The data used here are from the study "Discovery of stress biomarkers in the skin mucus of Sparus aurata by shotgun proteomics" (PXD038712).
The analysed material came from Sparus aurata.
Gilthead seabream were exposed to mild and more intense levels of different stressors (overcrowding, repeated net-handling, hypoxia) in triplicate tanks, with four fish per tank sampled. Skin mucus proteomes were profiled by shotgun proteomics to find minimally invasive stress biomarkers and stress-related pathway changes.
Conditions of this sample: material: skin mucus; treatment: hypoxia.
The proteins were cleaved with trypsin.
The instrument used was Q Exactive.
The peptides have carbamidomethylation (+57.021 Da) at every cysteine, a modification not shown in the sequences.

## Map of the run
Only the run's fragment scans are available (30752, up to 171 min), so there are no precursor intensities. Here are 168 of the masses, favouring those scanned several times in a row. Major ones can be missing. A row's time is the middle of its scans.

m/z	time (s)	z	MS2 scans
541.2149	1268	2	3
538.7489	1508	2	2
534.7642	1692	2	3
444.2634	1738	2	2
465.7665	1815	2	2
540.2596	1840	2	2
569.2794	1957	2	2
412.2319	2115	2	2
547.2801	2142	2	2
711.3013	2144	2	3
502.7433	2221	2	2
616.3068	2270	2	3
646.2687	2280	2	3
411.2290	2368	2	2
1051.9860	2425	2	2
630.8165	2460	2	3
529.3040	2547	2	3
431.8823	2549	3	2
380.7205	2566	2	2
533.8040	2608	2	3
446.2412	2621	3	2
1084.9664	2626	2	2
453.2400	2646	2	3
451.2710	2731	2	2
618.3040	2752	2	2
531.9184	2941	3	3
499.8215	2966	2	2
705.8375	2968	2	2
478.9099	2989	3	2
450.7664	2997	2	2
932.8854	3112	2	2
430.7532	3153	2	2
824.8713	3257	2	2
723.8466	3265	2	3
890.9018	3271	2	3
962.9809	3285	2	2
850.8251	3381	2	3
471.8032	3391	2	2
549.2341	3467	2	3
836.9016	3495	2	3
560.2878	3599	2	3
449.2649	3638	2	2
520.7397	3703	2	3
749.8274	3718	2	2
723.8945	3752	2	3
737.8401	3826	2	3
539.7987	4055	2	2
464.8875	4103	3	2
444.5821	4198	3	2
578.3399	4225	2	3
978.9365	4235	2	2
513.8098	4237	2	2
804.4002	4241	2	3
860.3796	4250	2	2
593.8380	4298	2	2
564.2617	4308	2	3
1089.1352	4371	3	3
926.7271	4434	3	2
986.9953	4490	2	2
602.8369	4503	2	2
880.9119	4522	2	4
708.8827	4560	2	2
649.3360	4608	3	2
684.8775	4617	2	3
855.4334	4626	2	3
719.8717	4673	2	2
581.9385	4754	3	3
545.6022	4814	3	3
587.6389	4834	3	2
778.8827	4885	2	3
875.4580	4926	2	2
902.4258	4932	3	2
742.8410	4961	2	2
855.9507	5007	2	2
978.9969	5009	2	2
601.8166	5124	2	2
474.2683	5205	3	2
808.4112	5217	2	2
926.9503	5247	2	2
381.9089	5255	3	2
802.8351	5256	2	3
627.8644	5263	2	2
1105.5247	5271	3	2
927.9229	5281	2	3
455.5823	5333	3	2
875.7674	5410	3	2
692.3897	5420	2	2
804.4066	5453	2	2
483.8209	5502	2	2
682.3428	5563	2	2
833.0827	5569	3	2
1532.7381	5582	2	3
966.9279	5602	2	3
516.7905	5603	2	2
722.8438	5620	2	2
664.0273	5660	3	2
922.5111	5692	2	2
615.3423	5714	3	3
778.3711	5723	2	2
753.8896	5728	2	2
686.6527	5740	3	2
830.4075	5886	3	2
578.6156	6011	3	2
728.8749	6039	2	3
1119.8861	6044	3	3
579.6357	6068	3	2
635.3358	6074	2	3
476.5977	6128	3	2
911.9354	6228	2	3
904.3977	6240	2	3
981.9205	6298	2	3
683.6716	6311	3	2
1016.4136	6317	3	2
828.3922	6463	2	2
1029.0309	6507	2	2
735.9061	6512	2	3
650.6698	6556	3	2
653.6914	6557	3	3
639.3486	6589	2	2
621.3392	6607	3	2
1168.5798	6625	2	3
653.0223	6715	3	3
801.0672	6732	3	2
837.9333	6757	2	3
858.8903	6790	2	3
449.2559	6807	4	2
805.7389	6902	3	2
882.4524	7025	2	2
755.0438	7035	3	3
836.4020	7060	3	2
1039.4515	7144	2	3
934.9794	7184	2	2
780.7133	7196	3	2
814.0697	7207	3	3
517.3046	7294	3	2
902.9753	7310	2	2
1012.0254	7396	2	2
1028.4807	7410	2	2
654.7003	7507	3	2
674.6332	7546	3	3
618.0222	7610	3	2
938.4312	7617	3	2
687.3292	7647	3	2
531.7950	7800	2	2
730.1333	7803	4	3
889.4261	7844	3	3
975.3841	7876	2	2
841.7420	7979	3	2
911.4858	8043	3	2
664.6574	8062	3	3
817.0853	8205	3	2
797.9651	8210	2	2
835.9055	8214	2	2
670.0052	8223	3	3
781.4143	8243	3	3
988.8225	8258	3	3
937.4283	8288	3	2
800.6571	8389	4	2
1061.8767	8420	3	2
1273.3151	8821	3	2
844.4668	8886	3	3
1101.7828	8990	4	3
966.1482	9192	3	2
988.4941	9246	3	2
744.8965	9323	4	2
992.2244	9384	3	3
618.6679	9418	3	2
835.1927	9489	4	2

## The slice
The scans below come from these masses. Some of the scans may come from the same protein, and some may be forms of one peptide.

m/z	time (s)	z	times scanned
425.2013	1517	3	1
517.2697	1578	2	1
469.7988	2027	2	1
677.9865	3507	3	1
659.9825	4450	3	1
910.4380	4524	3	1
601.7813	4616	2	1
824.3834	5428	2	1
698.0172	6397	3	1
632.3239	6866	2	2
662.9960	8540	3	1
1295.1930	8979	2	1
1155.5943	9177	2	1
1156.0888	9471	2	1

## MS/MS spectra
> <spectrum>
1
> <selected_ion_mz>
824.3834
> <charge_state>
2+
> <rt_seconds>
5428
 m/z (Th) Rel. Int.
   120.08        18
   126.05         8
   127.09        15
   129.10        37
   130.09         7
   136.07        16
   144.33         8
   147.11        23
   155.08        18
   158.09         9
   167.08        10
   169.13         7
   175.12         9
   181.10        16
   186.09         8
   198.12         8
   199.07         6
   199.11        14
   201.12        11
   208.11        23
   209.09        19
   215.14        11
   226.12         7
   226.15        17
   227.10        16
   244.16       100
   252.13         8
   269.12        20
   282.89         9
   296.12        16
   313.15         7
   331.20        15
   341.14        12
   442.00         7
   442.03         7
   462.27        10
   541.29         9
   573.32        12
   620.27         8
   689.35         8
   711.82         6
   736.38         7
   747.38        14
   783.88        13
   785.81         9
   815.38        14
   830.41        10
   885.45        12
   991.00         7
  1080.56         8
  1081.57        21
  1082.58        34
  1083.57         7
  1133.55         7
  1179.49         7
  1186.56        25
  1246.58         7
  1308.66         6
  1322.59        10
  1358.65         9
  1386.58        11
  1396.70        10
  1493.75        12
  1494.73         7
Ions assigned: [(244.16, "y(2)"), (129.10, "y(1)-H2O"), (147.11, "y(1)"), (208.11, "b(2)-H2O"), (209.09, "b(2)-NH3"), (226.15, "y(2)-H2O"), (136.07, "imm. Y"), (815.38, "prec-H2O++"), (341.14, "int PEN"), (573.32, "y(5)"), (1386.58, "b(12)-H2O"), (1358.65, "y(12)-CH4SO"), (198.12, "a(2)"), (620.27, "b(6)-NH3"), (130.09, "y(1)-NH3"), (226.12, "b(2)"), (736.38, "y(6)"), (711.82, "y(12)++")]
Peptide candidates:
1. QPPENAM(ox)QYLTDPK (0.90)
Source protein: E1 ubiquitin-activating enzyme (uba1, A0A671UQN0)

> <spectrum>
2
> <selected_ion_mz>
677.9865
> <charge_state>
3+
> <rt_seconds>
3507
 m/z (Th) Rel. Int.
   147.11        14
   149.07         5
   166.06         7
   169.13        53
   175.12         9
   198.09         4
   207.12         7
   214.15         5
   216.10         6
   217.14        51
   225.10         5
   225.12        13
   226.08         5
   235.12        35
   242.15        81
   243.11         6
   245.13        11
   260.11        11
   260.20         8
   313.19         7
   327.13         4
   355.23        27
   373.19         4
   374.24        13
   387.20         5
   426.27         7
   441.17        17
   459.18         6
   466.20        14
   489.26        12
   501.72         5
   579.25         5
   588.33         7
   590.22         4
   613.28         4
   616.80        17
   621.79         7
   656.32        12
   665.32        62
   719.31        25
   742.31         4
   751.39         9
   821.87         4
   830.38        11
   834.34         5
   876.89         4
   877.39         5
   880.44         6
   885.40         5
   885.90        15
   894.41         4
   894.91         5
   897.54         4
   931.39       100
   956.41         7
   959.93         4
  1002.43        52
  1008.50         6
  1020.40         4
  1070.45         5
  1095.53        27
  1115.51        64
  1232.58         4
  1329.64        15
Ions assigned: [(665.32, "y(11)++"), (217.14, "a(2)"), (1095.53, "y(9)"), (616.80, "y(10)++"), (885.90, "y(15)-NH3++"), (1329.64, "y(11)"), (147.11, "y(1)"), (374.24, "y(3)"), (656.32, "y(11)-H2O++"), (489.26, "y(4)"), (245.13, "b(2)"), (830.38, "y(14)++"), (751.39, "y(6)"), (260.20, "y(2)"), (588.33, "y(5)"), (459.18, "int QNTD"), (1008.50, "y(8)"), (880.44, "y(7)"), (579.25, "int PHSQE"), (885.40, "y(15)-H2O++"), (894.91, "y(15)++ isotope"), (373.19, "b(3)"), (959.93, "y(16)++"), (1232.58, "y(10)"), (742.31, "int PHSQEY"), (821.87, "y(14)-NH3++"), (894.41, "y(15)++")]
Peptide candidates:
1. IMQNTDPHSQEYVDNLK (0.99)
Source protein: Eukaryotic translation initiation factor 3 subunit C (EIF3C, A0A671YKL5)
Another precursor seems to contribute: IQIAPDSGGMPDR (2+), giving y(1) 175.12, b(2) 242.15, b(3) 355.23, y(3) 387.20, b(4) 426.27, y(7) 719.31, y(8) 834.34, y(9) 931.39, y(10) 1002.43, y(11) 1115.51

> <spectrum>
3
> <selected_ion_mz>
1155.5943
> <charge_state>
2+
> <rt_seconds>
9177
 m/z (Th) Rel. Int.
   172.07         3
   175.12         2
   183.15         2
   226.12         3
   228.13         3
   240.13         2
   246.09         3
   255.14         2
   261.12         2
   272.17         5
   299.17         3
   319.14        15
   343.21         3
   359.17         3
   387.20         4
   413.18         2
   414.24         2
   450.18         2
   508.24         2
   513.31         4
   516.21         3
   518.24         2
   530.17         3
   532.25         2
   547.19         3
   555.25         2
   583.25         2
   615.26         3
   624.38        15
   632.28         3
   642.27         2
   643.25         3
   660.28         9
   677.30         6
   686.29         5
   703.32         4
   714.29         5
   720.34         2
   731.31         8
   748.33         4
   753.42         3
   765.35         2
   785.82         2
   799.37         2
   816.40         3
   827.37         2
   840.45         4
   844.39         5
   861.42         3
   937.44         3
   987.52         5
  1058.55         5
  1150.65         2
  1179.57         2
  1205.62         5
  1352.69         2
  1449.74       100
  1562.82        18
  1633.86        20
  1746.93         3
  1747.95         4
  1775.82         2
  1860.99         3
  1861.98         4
Ions assigned: [(1449.74, "y(13)"), (1633.86, "y(15)"), (1562.82, "y(14)"), (624.38, "y(6)"), (319.14, "b(3)"), (660.28, "b(6)-NH3"), (731.31, "b(7)-NH3"), (677.30, "b(6)"), (1058.55, "y(10)"), (844.39, "b(8)-NH3"), (1205.62, "y(11)"), (272.17, "y(2)"), (987.52, "y(9)"), (1861.98, "y(17) isotope"), (748.33, "b(7)"), (1747.95, "y(16) isotope"), (840.45, "y(8)"), (547.19, "b(5)-NH3"), (299.17, "int NLA"), (1860.99, "y(17)"), (359.17, "int MNL"), (861.42, "b(8)"), (228.13, "int NL"), (753.42, "y(7)"), (172.07, "b(2)"), (1746.93, "y(16)"), (246.09, "int MN"), (343.21, "y(3)"), (175.12, "y(1)"), (414.24, "y(4)"), (1352.69, "y(12)"), (240.13, "int AAP"), (450.18, "b(4)"), (720.34, "a(7)"), (255.14, "y(2)-NH3")]
Peptide candidates:
1. NGFMNLALPFFAFSEPIAAPR (0.99)
Source protein: E1 ubiquitin-activating enzyme (uba1, A0A671UQN0)

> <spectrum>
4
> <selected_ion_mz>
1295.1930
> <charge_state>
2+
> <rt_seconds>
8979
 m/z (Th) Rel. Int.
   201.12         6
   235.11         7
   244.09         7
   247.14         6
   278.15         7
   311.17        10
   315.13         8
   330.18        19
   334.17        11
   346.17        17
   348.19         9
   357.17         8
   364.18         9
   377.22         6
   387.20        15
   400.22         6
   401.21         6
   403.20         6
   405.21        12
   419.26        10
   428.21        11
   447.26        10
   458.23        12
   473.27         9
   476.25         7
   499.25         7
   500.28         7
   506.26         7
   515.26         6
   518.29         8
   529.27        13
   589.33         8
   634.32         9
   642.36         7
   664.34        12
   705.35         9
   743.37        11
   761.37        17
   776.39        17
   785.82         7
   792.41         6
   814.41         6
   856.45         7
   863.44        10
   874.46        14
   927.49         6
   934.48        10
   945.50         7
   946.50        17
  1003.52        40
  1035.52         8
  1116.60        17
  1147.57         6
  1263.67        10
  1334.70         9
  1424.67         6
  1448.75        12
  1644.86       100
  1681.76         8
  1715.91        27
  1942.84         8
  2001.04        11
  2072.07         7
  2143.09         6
Ions assigned: [(1644.86, "y(16)"), (1003.52, "y(10)"), (1715.91, "y(17)"), (330.18, "b(3)-H2O"), (761.37, "b(8)"), (776.39, "y(7)"), (1116.60, "y(11)"), (946.50, "y(9)"), (874.46, "b(9)"), (529.27, "int PVNAF"), (405.21, "int SFVA"), (1448.75, "y(14)"), (2001.04, "y(20)"), (428.21, "int AQEV"), (334.17, "int SFV"), (743.37, "b(8)-H2O"), (419.26, "a(4)"), (311.17, "int PVN"), (1263.67, "y(12)"), (447.26, "b(4)"), (705.35, "y(6)"), (348.19, "b(3)"), (1334.70, "y(13)"), (634.32, "y(5)"), (315.13, "int AAGD"), (357.17, "int QEV"), (518.29, "b(5)"), (589.33, "b(6)"), (642.36, "int PVNAFI"), (2072.07, "y(21)"), (235.11, "int SF"), (506.26, "y(4)"), (856.45, "b(9)-H2O"), (278.15, "y(2)"), (945.50, "b(10)"), (244.09, "int AGD"), (500.28, "b(5)-H2O"), (2143.09, "y(22)"), (247.14, "int FV"), (377.22, "y(3)"), (201.12, "b(2)"), (927.49, "b(10)-H2O")]
Peptide candidates:
1. LSFVAAGDLAPVNAFIGGLAAQEVMK (0.99)
Source protein: E1 ubiquitin-activating enzyme (uba1, A0A671UQN0)
Another precursor seems to contribute: LSYVALDFEQEMQTAAQSSTLEK (2+), giving b(3) 364.18, y(6) 664.34, y(7) 792.41, y(8) 863.44, y(9) 934.48, y(10) 1035.52, y(17) 1942.84

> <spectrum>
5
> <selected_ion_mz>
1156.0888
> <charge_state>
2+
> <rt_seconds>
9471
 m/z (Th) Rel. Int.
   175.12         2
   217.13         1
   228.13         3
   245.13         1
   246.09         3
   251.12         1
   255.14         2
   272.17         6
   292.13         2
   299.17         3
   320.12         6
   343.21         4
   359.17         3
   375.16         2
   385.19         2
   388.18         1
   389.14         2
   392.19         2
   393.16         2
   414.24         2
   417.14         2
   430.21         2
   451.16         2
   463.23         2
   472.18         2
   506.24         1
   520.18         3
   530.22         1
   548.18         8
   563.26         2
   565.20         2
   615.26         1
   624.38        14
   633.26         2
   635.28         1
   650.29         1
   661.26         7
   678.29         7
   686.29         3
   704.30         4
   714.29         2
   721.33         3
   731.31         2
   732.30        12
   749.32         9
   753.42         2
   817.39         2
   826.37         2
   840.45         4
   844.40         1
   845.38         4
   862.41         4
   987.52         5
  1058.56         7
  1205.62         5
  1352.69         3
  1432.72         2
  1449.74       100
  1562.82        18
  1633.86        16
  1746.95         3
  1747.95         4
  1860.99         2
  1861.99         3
Compared with scan 3, the neutral mass is about 0.99 Da heavier. Shared peaks include scan 3's y(10), y(11), y(12), y(13), y(14), y(15), y(16) and y(17). Shifted by that mass: that scan's b(3) to 320.12, b(4) to 451.16, b(6) to 678.29, b(7) to 749.32, b(8) to 862.41.
Ions assigned: [(1449.74, "y(13)"), (1562.82, "y(14)"), (1633.86, "y(15)"), (624.38, "y(6)"), (732.30, "b(7)-NH3"), (749.32, "b(7)"), (548.18, "b(5)-NH3"), (1058.56, "y(10)"), (678.29, "b(6)"), (661.26, "b(6)-NH3"), (320.12, "b(3)"), (272.17, "y(2)"), (987.52, "y(9)"), (1205.62, "y(11)"), (862.41, "b(8)"), (840.45, "y(8)"), (845.38, "b(8)-NH3"), (343.21, "y(3)"), (1747.95, "y(16) isotope"), (299.17, "int NLA"), (228.13, "int NL"), (1861.99, "y(17) isotope"), (1746.95, "y(16)"), (359.17, "int MNL"), (1352.69, "y(12)"), (246.09, "int MN"), (721.33, "a(7)"), (731.31, "b(7)-H2O"), (565.20, "b(5)"), (414.24, "y(4)"), (451.16, "b(4)"), (392.19, "int PFF"), (1860.99, "y(17)"), (393.16, "int FMN"), (255.14, "y(2)-NH3"), (753.42, "y(7)"), (463.23, "int PFFA"), (292.13, "a(3)"), (175.12, "y(1)"), (430.21, "int MNLA"), (1432.72, "y(13)-NH3"), (245.13, "int PF"), (217.13, "int PF-CO"), (506.24, "int FMNL"), (844.40, "b(8)-H2O"), (650.29, "a(6)")]
Peptide candidates:
1. N(deam)GFMNLALPFFAFSEPIAAPR (0.75)
2. something unlisted (0.25)
Source protein: E1 ubiquitin-activating enzyme (uba1, A0A671UQN0), if the peptide is right

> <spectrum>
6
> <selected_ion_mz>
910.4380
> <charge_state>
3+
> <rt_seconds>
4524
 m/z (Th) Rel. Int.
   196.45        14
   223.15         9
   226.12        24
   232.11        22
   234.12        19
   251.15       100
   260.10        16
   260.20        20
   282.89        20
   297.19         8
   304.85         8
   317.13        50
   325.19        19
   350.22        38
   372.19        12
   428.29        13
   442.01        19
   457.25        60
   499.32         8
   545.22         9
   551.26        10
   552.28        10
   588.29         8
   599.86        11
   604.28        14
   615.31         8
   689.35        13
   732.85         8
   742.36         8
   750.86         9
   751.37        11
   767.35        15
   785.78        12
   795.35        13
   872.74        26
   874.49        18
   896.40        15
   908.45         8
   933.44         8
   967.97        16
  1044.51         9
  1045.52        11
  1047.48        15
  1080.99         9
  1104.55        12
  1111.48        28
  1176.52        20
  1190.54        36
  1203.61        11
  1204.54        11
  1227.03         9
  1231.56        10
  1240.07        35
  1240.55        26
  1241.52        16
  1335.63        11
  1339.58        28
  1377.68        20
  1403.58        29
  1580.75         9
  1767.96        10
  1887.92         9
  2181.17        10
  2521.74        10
Ions assigned: [(251.15, "b(2)"), (350.22, "b(3)"), (1190.54, "y(21)++"), (1240.07, "y(22)++"), (872.74, "y(23)+++"), (260.20, "y(2)"), (1377.68, "y(12)"), (874.49, "y(7)"), (967.97, "y(17)++"), (689.35, "y(12)++"), (795.35, "b(7)"), (1104.55, "y(9)"), (1203.61, "y(10)"), (552.28, "b(5)"), (1231.56, "y(22)-NH3++"), (1080.99, "y(19)-NH3++"), (223.15, "a(2)"), (1227.03, "b(22)-NH3++"), (908.45, "b(8)")]
Peptide candidates:
1. IHVSDQDLQNSN(deam)SSVDDSRLEELK (0.75)
2. IHVSDQDLQN(deam)SNSSVDDSRLEELK (0.15)
3. something unlisted (0.10)
Localization is not certain.
Source protein: E1 ubiquitin-activating enzyme (uba1, A0A671UQN0)

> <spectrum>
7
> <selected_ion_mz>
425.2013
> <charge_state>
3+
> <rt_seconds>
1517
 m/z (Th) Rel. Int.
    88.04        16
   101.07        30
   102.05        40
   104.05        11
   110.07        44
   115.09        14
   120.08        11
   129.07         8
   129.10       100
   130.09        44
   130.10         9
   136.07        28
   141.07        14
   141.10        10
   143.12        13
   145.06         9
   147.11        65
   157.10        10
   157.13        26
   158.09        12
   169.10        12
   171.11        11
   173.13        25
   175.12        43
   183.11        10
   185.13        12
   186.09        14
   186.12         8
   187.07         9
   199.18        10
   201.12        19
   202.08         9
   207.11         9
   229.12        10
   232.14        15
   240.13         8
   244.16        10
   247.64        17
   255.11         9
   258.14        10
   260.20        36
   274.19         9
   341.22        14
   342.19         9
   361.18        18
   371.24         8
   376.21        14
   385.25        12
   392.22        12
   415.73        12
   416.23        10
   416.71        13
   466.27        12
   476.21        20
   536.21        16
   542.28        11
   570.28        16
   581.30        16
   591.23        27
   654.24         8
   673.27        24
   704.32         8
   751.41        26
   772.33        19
Ions assigned: [(175.12, "y(1)"), (102.05, "imm. E"), (591.23, "y(5)"), (476.21, "y(4)"), (361.18, "y(3)"), (88.04, "imm. D"), (570.28, "b(5)"), (232.14, "y(2)"), (186.09, "b(2)"), (158.09, "a(2)"), (104.05, "imm. M"), (542.28, "a(5)"), (342.19, "b(3)"), (704.32, "y(6)")]
Peptide candidates:
1. ANRPMLDDEGR (0.99)
Source protein: U5 small nuclear ribonucleoprotein 200 kDa helicase (SNRNP200, A0A671XRR3)

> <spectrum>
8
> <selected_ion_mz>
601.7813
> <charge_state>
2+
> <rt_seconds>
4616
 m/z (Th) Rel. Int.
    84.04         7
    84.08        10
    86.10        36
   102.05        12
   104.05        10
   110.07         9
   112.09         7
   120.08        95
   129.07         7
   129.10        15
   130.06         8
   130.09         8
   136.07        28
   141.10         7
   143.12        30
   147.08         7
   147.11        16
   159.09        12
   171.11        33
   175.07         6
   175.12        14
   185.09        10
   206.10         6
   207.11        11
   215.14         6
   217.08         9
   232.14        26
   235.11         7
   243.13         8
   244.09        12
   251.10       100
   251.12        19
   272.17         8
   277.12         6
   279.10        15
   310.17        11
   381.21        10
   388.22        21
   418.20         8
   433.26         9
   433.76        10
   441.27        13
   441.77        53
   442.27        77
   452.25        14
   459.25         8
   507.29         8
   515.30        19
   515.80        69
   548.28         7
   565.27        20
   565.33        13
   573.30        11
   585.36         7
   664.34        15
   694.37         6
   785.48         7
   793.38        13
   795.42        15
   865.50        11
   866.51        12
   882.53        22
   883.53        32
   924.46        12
Ions assigned: [(251.10, "a(2)"), (86.10, "imm. L/I"), (136.07, "imm. Y"), (147.11, "y(1)"), (279.10, "b(2)"), (129.10, "y(1)-H2O"), (795.42, "y(7)"), (452.25, "y(4)"), (565.33, "y(5)"), (102.05, "imm. E"), (924.46, "y(8)"), (310.17, "y(2)"), (84.08, "imm. K-NH3"), (381.21, "y(3)"), (130.09, "y(1)-NH3"), (84.04, "imm. E-H2O"), (694.37, "y(6)")]
Peptide candidates:
1. DYETEIAAYK (0.99)
Source protein: Eukaryotic translation initiation factor 3 subunit C (EIF3C, A0A671YKL5)

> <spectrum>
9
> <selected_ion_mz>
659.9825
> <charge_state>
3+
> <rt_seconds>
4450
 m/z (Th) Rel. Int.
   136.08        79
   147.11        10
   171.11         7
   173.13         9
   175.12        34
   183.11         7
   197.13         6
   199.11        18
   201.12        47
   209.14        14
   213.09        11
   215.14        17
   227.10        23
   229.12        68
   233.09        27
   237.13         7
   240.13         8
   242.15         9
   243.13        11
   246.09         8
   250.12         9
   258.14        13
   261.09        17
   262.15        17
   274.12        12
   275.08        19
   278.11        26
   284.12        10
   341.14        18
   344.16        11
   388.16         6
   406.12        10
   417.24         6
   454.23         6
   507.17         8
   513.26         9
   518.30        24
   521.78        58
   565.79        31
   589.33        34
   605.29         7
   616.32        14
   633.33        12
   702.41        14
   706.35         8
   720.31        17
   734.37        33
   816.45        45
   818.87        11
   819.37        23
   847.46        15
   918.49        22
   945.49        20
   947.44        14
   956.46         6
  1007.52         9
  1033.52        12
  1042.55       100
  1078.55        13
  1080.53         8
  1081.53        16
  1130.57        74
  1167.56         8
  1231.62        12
Ions assigned: [(1130.57, "y(10)"), (229.12, "b(2)"), (201.12, "a(2)"), (175.12, "y(1)"), (734.37, "y(6)"), (565.79, "y(10)++"), (518.30, "y(4)"), (918.49, "y(8)"), (847.46, "y(7)"), (616.32, "y(11)++"), (1033.52, "y(9)"), (633.33, "y(5)"), (1231.62, "y(11)"), (818.87, "y(14)++"), (406.12, "int CNM"), (284.12, "int PDA"), (507.17, "int CNMT"), (388.16, "int ICN")]
Peptide candidates:
1. VEICNMTPDALTDNTKR (0.99)
Source protein: Calpain 9 (CAPN9, A0A671TLG5)

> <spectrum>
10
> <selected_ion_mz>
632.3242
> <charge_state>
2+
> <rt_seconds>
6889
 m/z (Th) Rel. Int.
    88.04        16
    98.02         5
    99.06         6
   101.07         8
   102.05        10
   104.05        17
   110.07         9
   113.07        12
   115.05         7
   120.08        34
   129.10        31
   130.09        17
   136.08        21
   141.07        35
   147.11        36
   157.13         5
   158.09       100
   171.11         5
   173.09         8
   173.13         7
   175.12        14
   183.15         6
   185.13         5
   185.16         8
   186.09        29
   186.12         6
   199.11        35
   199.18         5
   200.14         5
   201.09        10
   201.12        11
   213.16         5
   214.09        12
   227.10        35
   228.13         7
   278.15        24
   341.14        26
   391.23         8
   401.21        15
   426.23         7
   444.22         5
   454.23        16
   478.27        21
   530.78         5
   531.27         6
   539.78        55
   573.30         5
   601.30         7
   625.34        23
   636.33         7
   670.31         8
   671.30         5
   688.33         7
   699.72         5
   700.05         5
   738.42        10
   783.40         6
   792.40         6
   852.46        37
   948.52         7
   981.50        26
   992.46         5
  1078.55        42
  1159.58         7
Ions assigned: [(158.09, "a(2)"), (539.78, "y(9)++"), (1078.55, "y(9)"), (852.46, "y(7)"), (147.11, "y(1)"), (227.10, "int PE"), (199.11, "int PE-CO"), (120.08, "imm. F"), (129.10, "y(1)-H2O"), (186.09, "b(2)"), (341.14, "int PEN"), (981.50, "y(8)"), (278.15, "y(2)"), (625.34, "y(5)"), (478.27, "y(4)"), (130.09, "y(1)-NH3"), (104.05, "imm. M"), (454.23, "int PENL"), (201.12, "int SI"), (738.42, "y(6)"), (102.05, "imm. E"), (391.23, "y(3)"), (173.13, "int SI-CO"), (688.33, "int PENLFS"), (228.13, "int NL"), (601.30, "int PENLF"), (531.27, "y(9)-NH3++"), (530.78, "y(9)-H2O++"), (200.14, "int NL-CO")]
Peptide candidates:
1. NAPENLFSIMK (0.99)
Source protein: Calpain 9 (CAPN9, A0A671TLG5)

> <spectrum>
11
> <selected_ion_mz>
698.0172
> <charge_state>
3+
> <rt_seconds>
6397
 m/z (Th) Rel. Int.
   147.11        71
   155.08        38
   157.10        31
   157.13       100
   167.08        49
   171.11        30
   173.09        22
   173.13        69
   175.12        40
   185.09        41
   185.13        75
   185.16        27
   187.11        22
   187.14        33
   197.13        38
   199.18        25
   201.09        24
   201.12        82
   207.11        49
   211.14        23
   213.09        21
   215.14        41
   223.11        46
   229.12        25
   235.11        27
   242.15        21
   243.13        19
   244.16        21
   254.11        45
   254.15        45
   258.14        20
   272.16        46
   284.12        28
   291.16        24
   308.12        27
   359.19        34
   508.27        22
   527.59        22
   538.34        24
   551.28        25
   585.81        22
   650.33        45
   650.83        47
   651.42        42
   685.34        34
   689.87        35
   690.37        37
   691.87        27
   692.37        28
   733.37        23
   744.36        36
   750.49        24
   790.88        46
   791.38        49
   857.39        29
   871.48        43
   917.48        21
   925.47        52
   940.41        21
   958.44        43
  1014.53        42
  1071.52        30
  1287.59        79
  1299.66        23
Ions assigned: [(157.13, "a(2)"), (1287.59, "y(11)"), (185.13, "b(2)"), (147.11, "y(1)"), (272.16, "b(3)"), (254.15, "b(3)-H2O"), (958.44, "y(8)"), (744.36, "y(13)++"), (685.34, "y(5)"), (1071.52, "y(9)"), (857.39, "y(7)"), (308.12, "int SYG"), (244.16, "a(3)")]
Peptide candidates:
1. LASYGITVSELTGDHQLCK (0.99)
Source protein: U5 small nuclear ribonucleoprotein 200 kDa helicase (SNRNP200, A0A671XRR3)

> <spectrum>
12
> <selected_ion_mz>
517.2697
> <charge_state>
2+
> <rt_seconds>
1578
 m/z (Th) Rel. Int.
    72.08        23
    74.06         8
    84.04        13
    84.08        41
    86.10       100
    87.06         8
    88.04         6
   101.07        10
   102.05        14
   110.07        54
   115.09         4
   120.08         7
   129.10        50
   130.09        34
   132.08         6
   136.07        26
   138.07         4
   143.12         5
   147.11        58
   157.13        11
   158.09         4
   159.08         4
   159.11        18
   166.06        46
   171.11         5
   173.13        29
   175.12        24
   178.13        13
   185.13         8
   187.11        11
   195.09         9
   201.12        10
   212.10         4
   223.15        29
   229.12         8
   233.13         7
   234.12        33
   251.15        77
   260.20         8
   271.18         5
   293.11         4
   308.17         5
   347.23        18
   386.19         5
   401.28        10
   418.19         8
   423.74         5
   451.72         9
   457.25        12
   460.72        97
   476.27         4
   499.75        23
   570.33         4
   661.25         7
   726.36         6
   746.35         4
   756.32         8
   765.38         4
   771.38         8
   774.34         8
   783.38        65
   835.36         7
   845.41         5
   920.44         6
Ions assigned: [(86.10, "imm. L/I"), (460.72, "y(8)++"), (251.15, "b(2)"), (783.38, "y(7)"), (147.11, "y(1)"), (110.07, "imm. H"), (129.10, "y(1)-H2O"), (84.08, "imm. K-NH3"), (130.09, "y(1)-NH3"), (173.13, "int SL-CO"), (223.15, "a(2)"), (136.07, "imm. Y"), (347.23, "y(3)"), (102.05, "imm. E"), (84.04, "imm. E-H2O"), (201.12, "int SL"), (451.72, "y(8)-H2O++"), (195.09, "int HG"), (260.20, "y(2)"), (774.34, "b(7)"), (756.32, "b(7)-H2O"), (726.36, "y(6)"), (920.44, "y(8)"), (308.17, "b(3)"), (293.11, "int YE"), (746.35, "a(7)"), (476.27, "y(4)"), (765.38, "y(7)-H2O")]
Peptide candidates:
1. LHGSYESLK (0.99)
Source protein: Calpain 9 (CAPN9, A0A671TLG5)

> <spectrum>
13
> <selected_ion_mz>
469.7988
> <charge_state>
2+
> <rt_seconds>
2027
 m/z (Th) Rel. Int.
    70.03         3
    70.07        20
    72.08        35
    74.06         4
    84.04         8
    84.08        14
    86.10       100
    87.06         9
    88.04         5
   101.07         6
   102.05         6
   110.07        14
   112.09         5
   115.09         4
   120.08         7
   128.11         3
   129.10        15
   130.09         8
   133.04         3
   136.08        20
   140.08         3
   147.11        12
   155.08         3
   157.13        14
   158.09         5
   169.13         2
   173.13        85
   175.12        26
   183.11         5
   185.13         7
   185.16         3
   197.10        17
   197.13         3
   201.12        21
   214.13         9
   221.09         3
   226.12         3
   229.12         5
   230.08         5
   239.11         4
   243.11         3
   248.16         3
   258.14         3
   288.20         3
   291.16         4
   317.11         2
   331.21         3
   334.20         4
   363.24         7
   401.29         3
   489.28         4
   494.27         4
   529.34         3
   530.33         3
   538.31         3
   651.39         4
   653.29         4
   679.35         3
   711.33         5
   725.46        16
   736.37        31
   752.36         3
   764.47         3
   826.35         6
Ions assigned: [(86.10, "imm. L/I"), (72.08, "imm. V"), (175.12, "y(1)"), (70.07, "imm. P"), (197.10, "b(2)-NH3"), (725.46, "y(6)"), (214.13, "b(2)"), (84.04, "imm. Q-NH3"), (363.24, "y(6)++"), (101.07, "imm. Q"), (112.09, "imm. R-NH3"), (158.09, "y(1)-NH3"), (651.39, "b(6)"), (401.29, "y(3)"), (538.31, "b(5)"), (764.47, "b(7)"), (529.34, "y(4)"), (288.20, "y(2)")]
Peptide candidates:
1. GRPVQLIR (0.99)
Source protein: Calpain 9 (CAPN9, A0A671TLG5)

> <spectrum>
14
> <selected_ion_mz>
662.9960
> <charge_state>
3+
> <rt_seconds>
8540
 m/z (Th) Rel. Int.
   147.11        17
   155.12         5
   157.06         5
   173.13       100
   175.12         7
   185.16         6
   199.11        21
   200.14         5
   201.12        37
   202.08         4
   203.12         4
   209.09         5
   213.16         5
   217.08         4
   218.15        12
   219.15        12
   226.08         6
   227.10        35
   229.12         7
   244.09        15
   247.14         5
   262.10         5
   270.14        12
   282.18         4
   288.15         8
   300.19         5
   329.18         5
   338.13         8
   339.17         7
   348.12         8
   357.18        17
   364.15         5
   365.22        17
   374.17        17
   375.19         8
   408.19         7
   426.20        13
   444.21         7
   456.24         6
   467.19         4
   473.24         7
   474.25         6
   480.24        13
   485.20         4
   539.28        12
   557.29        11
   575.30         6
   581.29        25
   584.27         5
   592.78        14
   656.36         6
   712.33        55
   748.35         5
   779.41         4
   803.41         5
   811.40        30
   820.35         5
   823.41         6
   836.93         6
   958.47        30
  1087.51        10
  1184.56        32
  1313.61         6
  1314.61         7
Ions assigned: [(173.13, "a(2)"), (712.33, "y(6)"), (201.12, "b(2)"), (227.10, "int EP"), (1184.56, "y(10)"), (811.40, "y(7)"), (958.47, "y(8)"), (581.29, "y(5)"), (199.11, "int EP-CO"), (365.22, "y(3)"), (147.11, "y(1)"), (374.17, "int PEF"), (357.18, "b(4)-H2O"), (244.09, "int SSS-H2O"), (592.78, "y(10)++"), (480.24, "y(4)"), (270.14, "b(3)-H2O"), (218.15, "y(2)"), (219.15, "int FV-CO"), (557.29, "b(6)-H2O"), (1087.51, "y(9)"), (348.12, "int MTD"), (288.15, "b(3)"), (375.19, "b(4)"), (444.21, "b(5)-H2O"), (229.12, "int VE"), (473.24, "int PEFV"), (1314.61, "y(11) isotope"), (656.36, "b(7)-H2O"), (185.16, "int LV-CO"), (1313.61, "y(11)"), (575.30, "b(6)"), (213.16, "int LV"), (262.10, "int SSS"), (364.15, "int TDF"), (209.09, "int EP-H2O"), (247.14, "int FV"), (200.14, "y(2)-H2O"), (803.41, "b(8)"), (300.19, "int SLV"), (584.27, "y(10)-NH3++"), (217.08, "int TD"), (282.18, "int SLV-H2O")]
Peptide candidates:
1. SISSSLVEPEFVMTDFAK (0.99)
Source protein: E1 ubiquitin-activating enzyme (uba1, A0A671UQN0)

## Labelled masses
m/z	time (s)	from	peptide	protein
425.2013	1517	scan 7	ANRPMLDDEGR	SNRNP200
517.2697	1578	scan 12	LHGSYESLK	CAPN9
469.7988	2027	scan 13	GRPVQLIR	CAPN9
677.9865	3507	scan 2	IMQNTDPHSQEYVDNLK	EIF3C
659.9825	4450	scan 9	VEICNMTPDALTDNTKR	CAPN9
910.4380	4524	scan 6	IHVSDQDLQNSN(deam)SSVDDSRLEELK (site uncertain)	uba1
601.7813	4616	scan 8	DYETEIAAYK	EIF3C
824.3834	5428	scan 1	QPPENAM(ox)QYLTDPK	uba1
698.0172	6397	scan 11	LASYGITVSELTGDHQLCK	SNRNP200
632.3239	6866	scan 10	NAPENLFSIMK	CAPN9
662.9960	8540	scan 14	SISSSLVEPEFVMTDFAK	uba1
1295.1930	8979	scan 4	LSFVAAGDLAPVNAFIGGLAAQEVMK	uba1
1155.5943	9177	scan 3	NGFMNLALPFFAFSEPIAAPR	uba1
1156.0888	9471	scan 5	N(deam)GFMNLALPFFAFSEPIAAPR (uncertain)	uba1, if the peptide is right

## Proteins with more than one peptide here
- Scans 1, 3, 4, 6 and 14: 5 peptides of E1 ubiquitin-activating enzyme (uba1, A0A671UQN0). These scans cover residues 338-355, 419-444, 691-704, 840-863 and 956-976 of its 1090 residues. Scan 5 may belong here too.
- Scans 2 and 8: 2 peptides of Eukaryotic translation initiation factor 3 subunit C (EIF3C, A0A671YKL5). These scans cover residues 150-159 and 457-473 of its 941 residues.
- Scans 7 and 11: 2 peptides of U5 small nuclear ribonucleoprotein 200 kDa helicase (SNRNP200, A0A671XRR3). These scans cover residues 557-575 and 1689-1699 of its 2136 residues.
- Scans 9, 10, 12 and 13: 4 peptides of Calpain 9 (CAPN9, A0A671TLG5). These scans cover residues 176-184, 207-217, 264-271 and 326-342 of its 685 residues.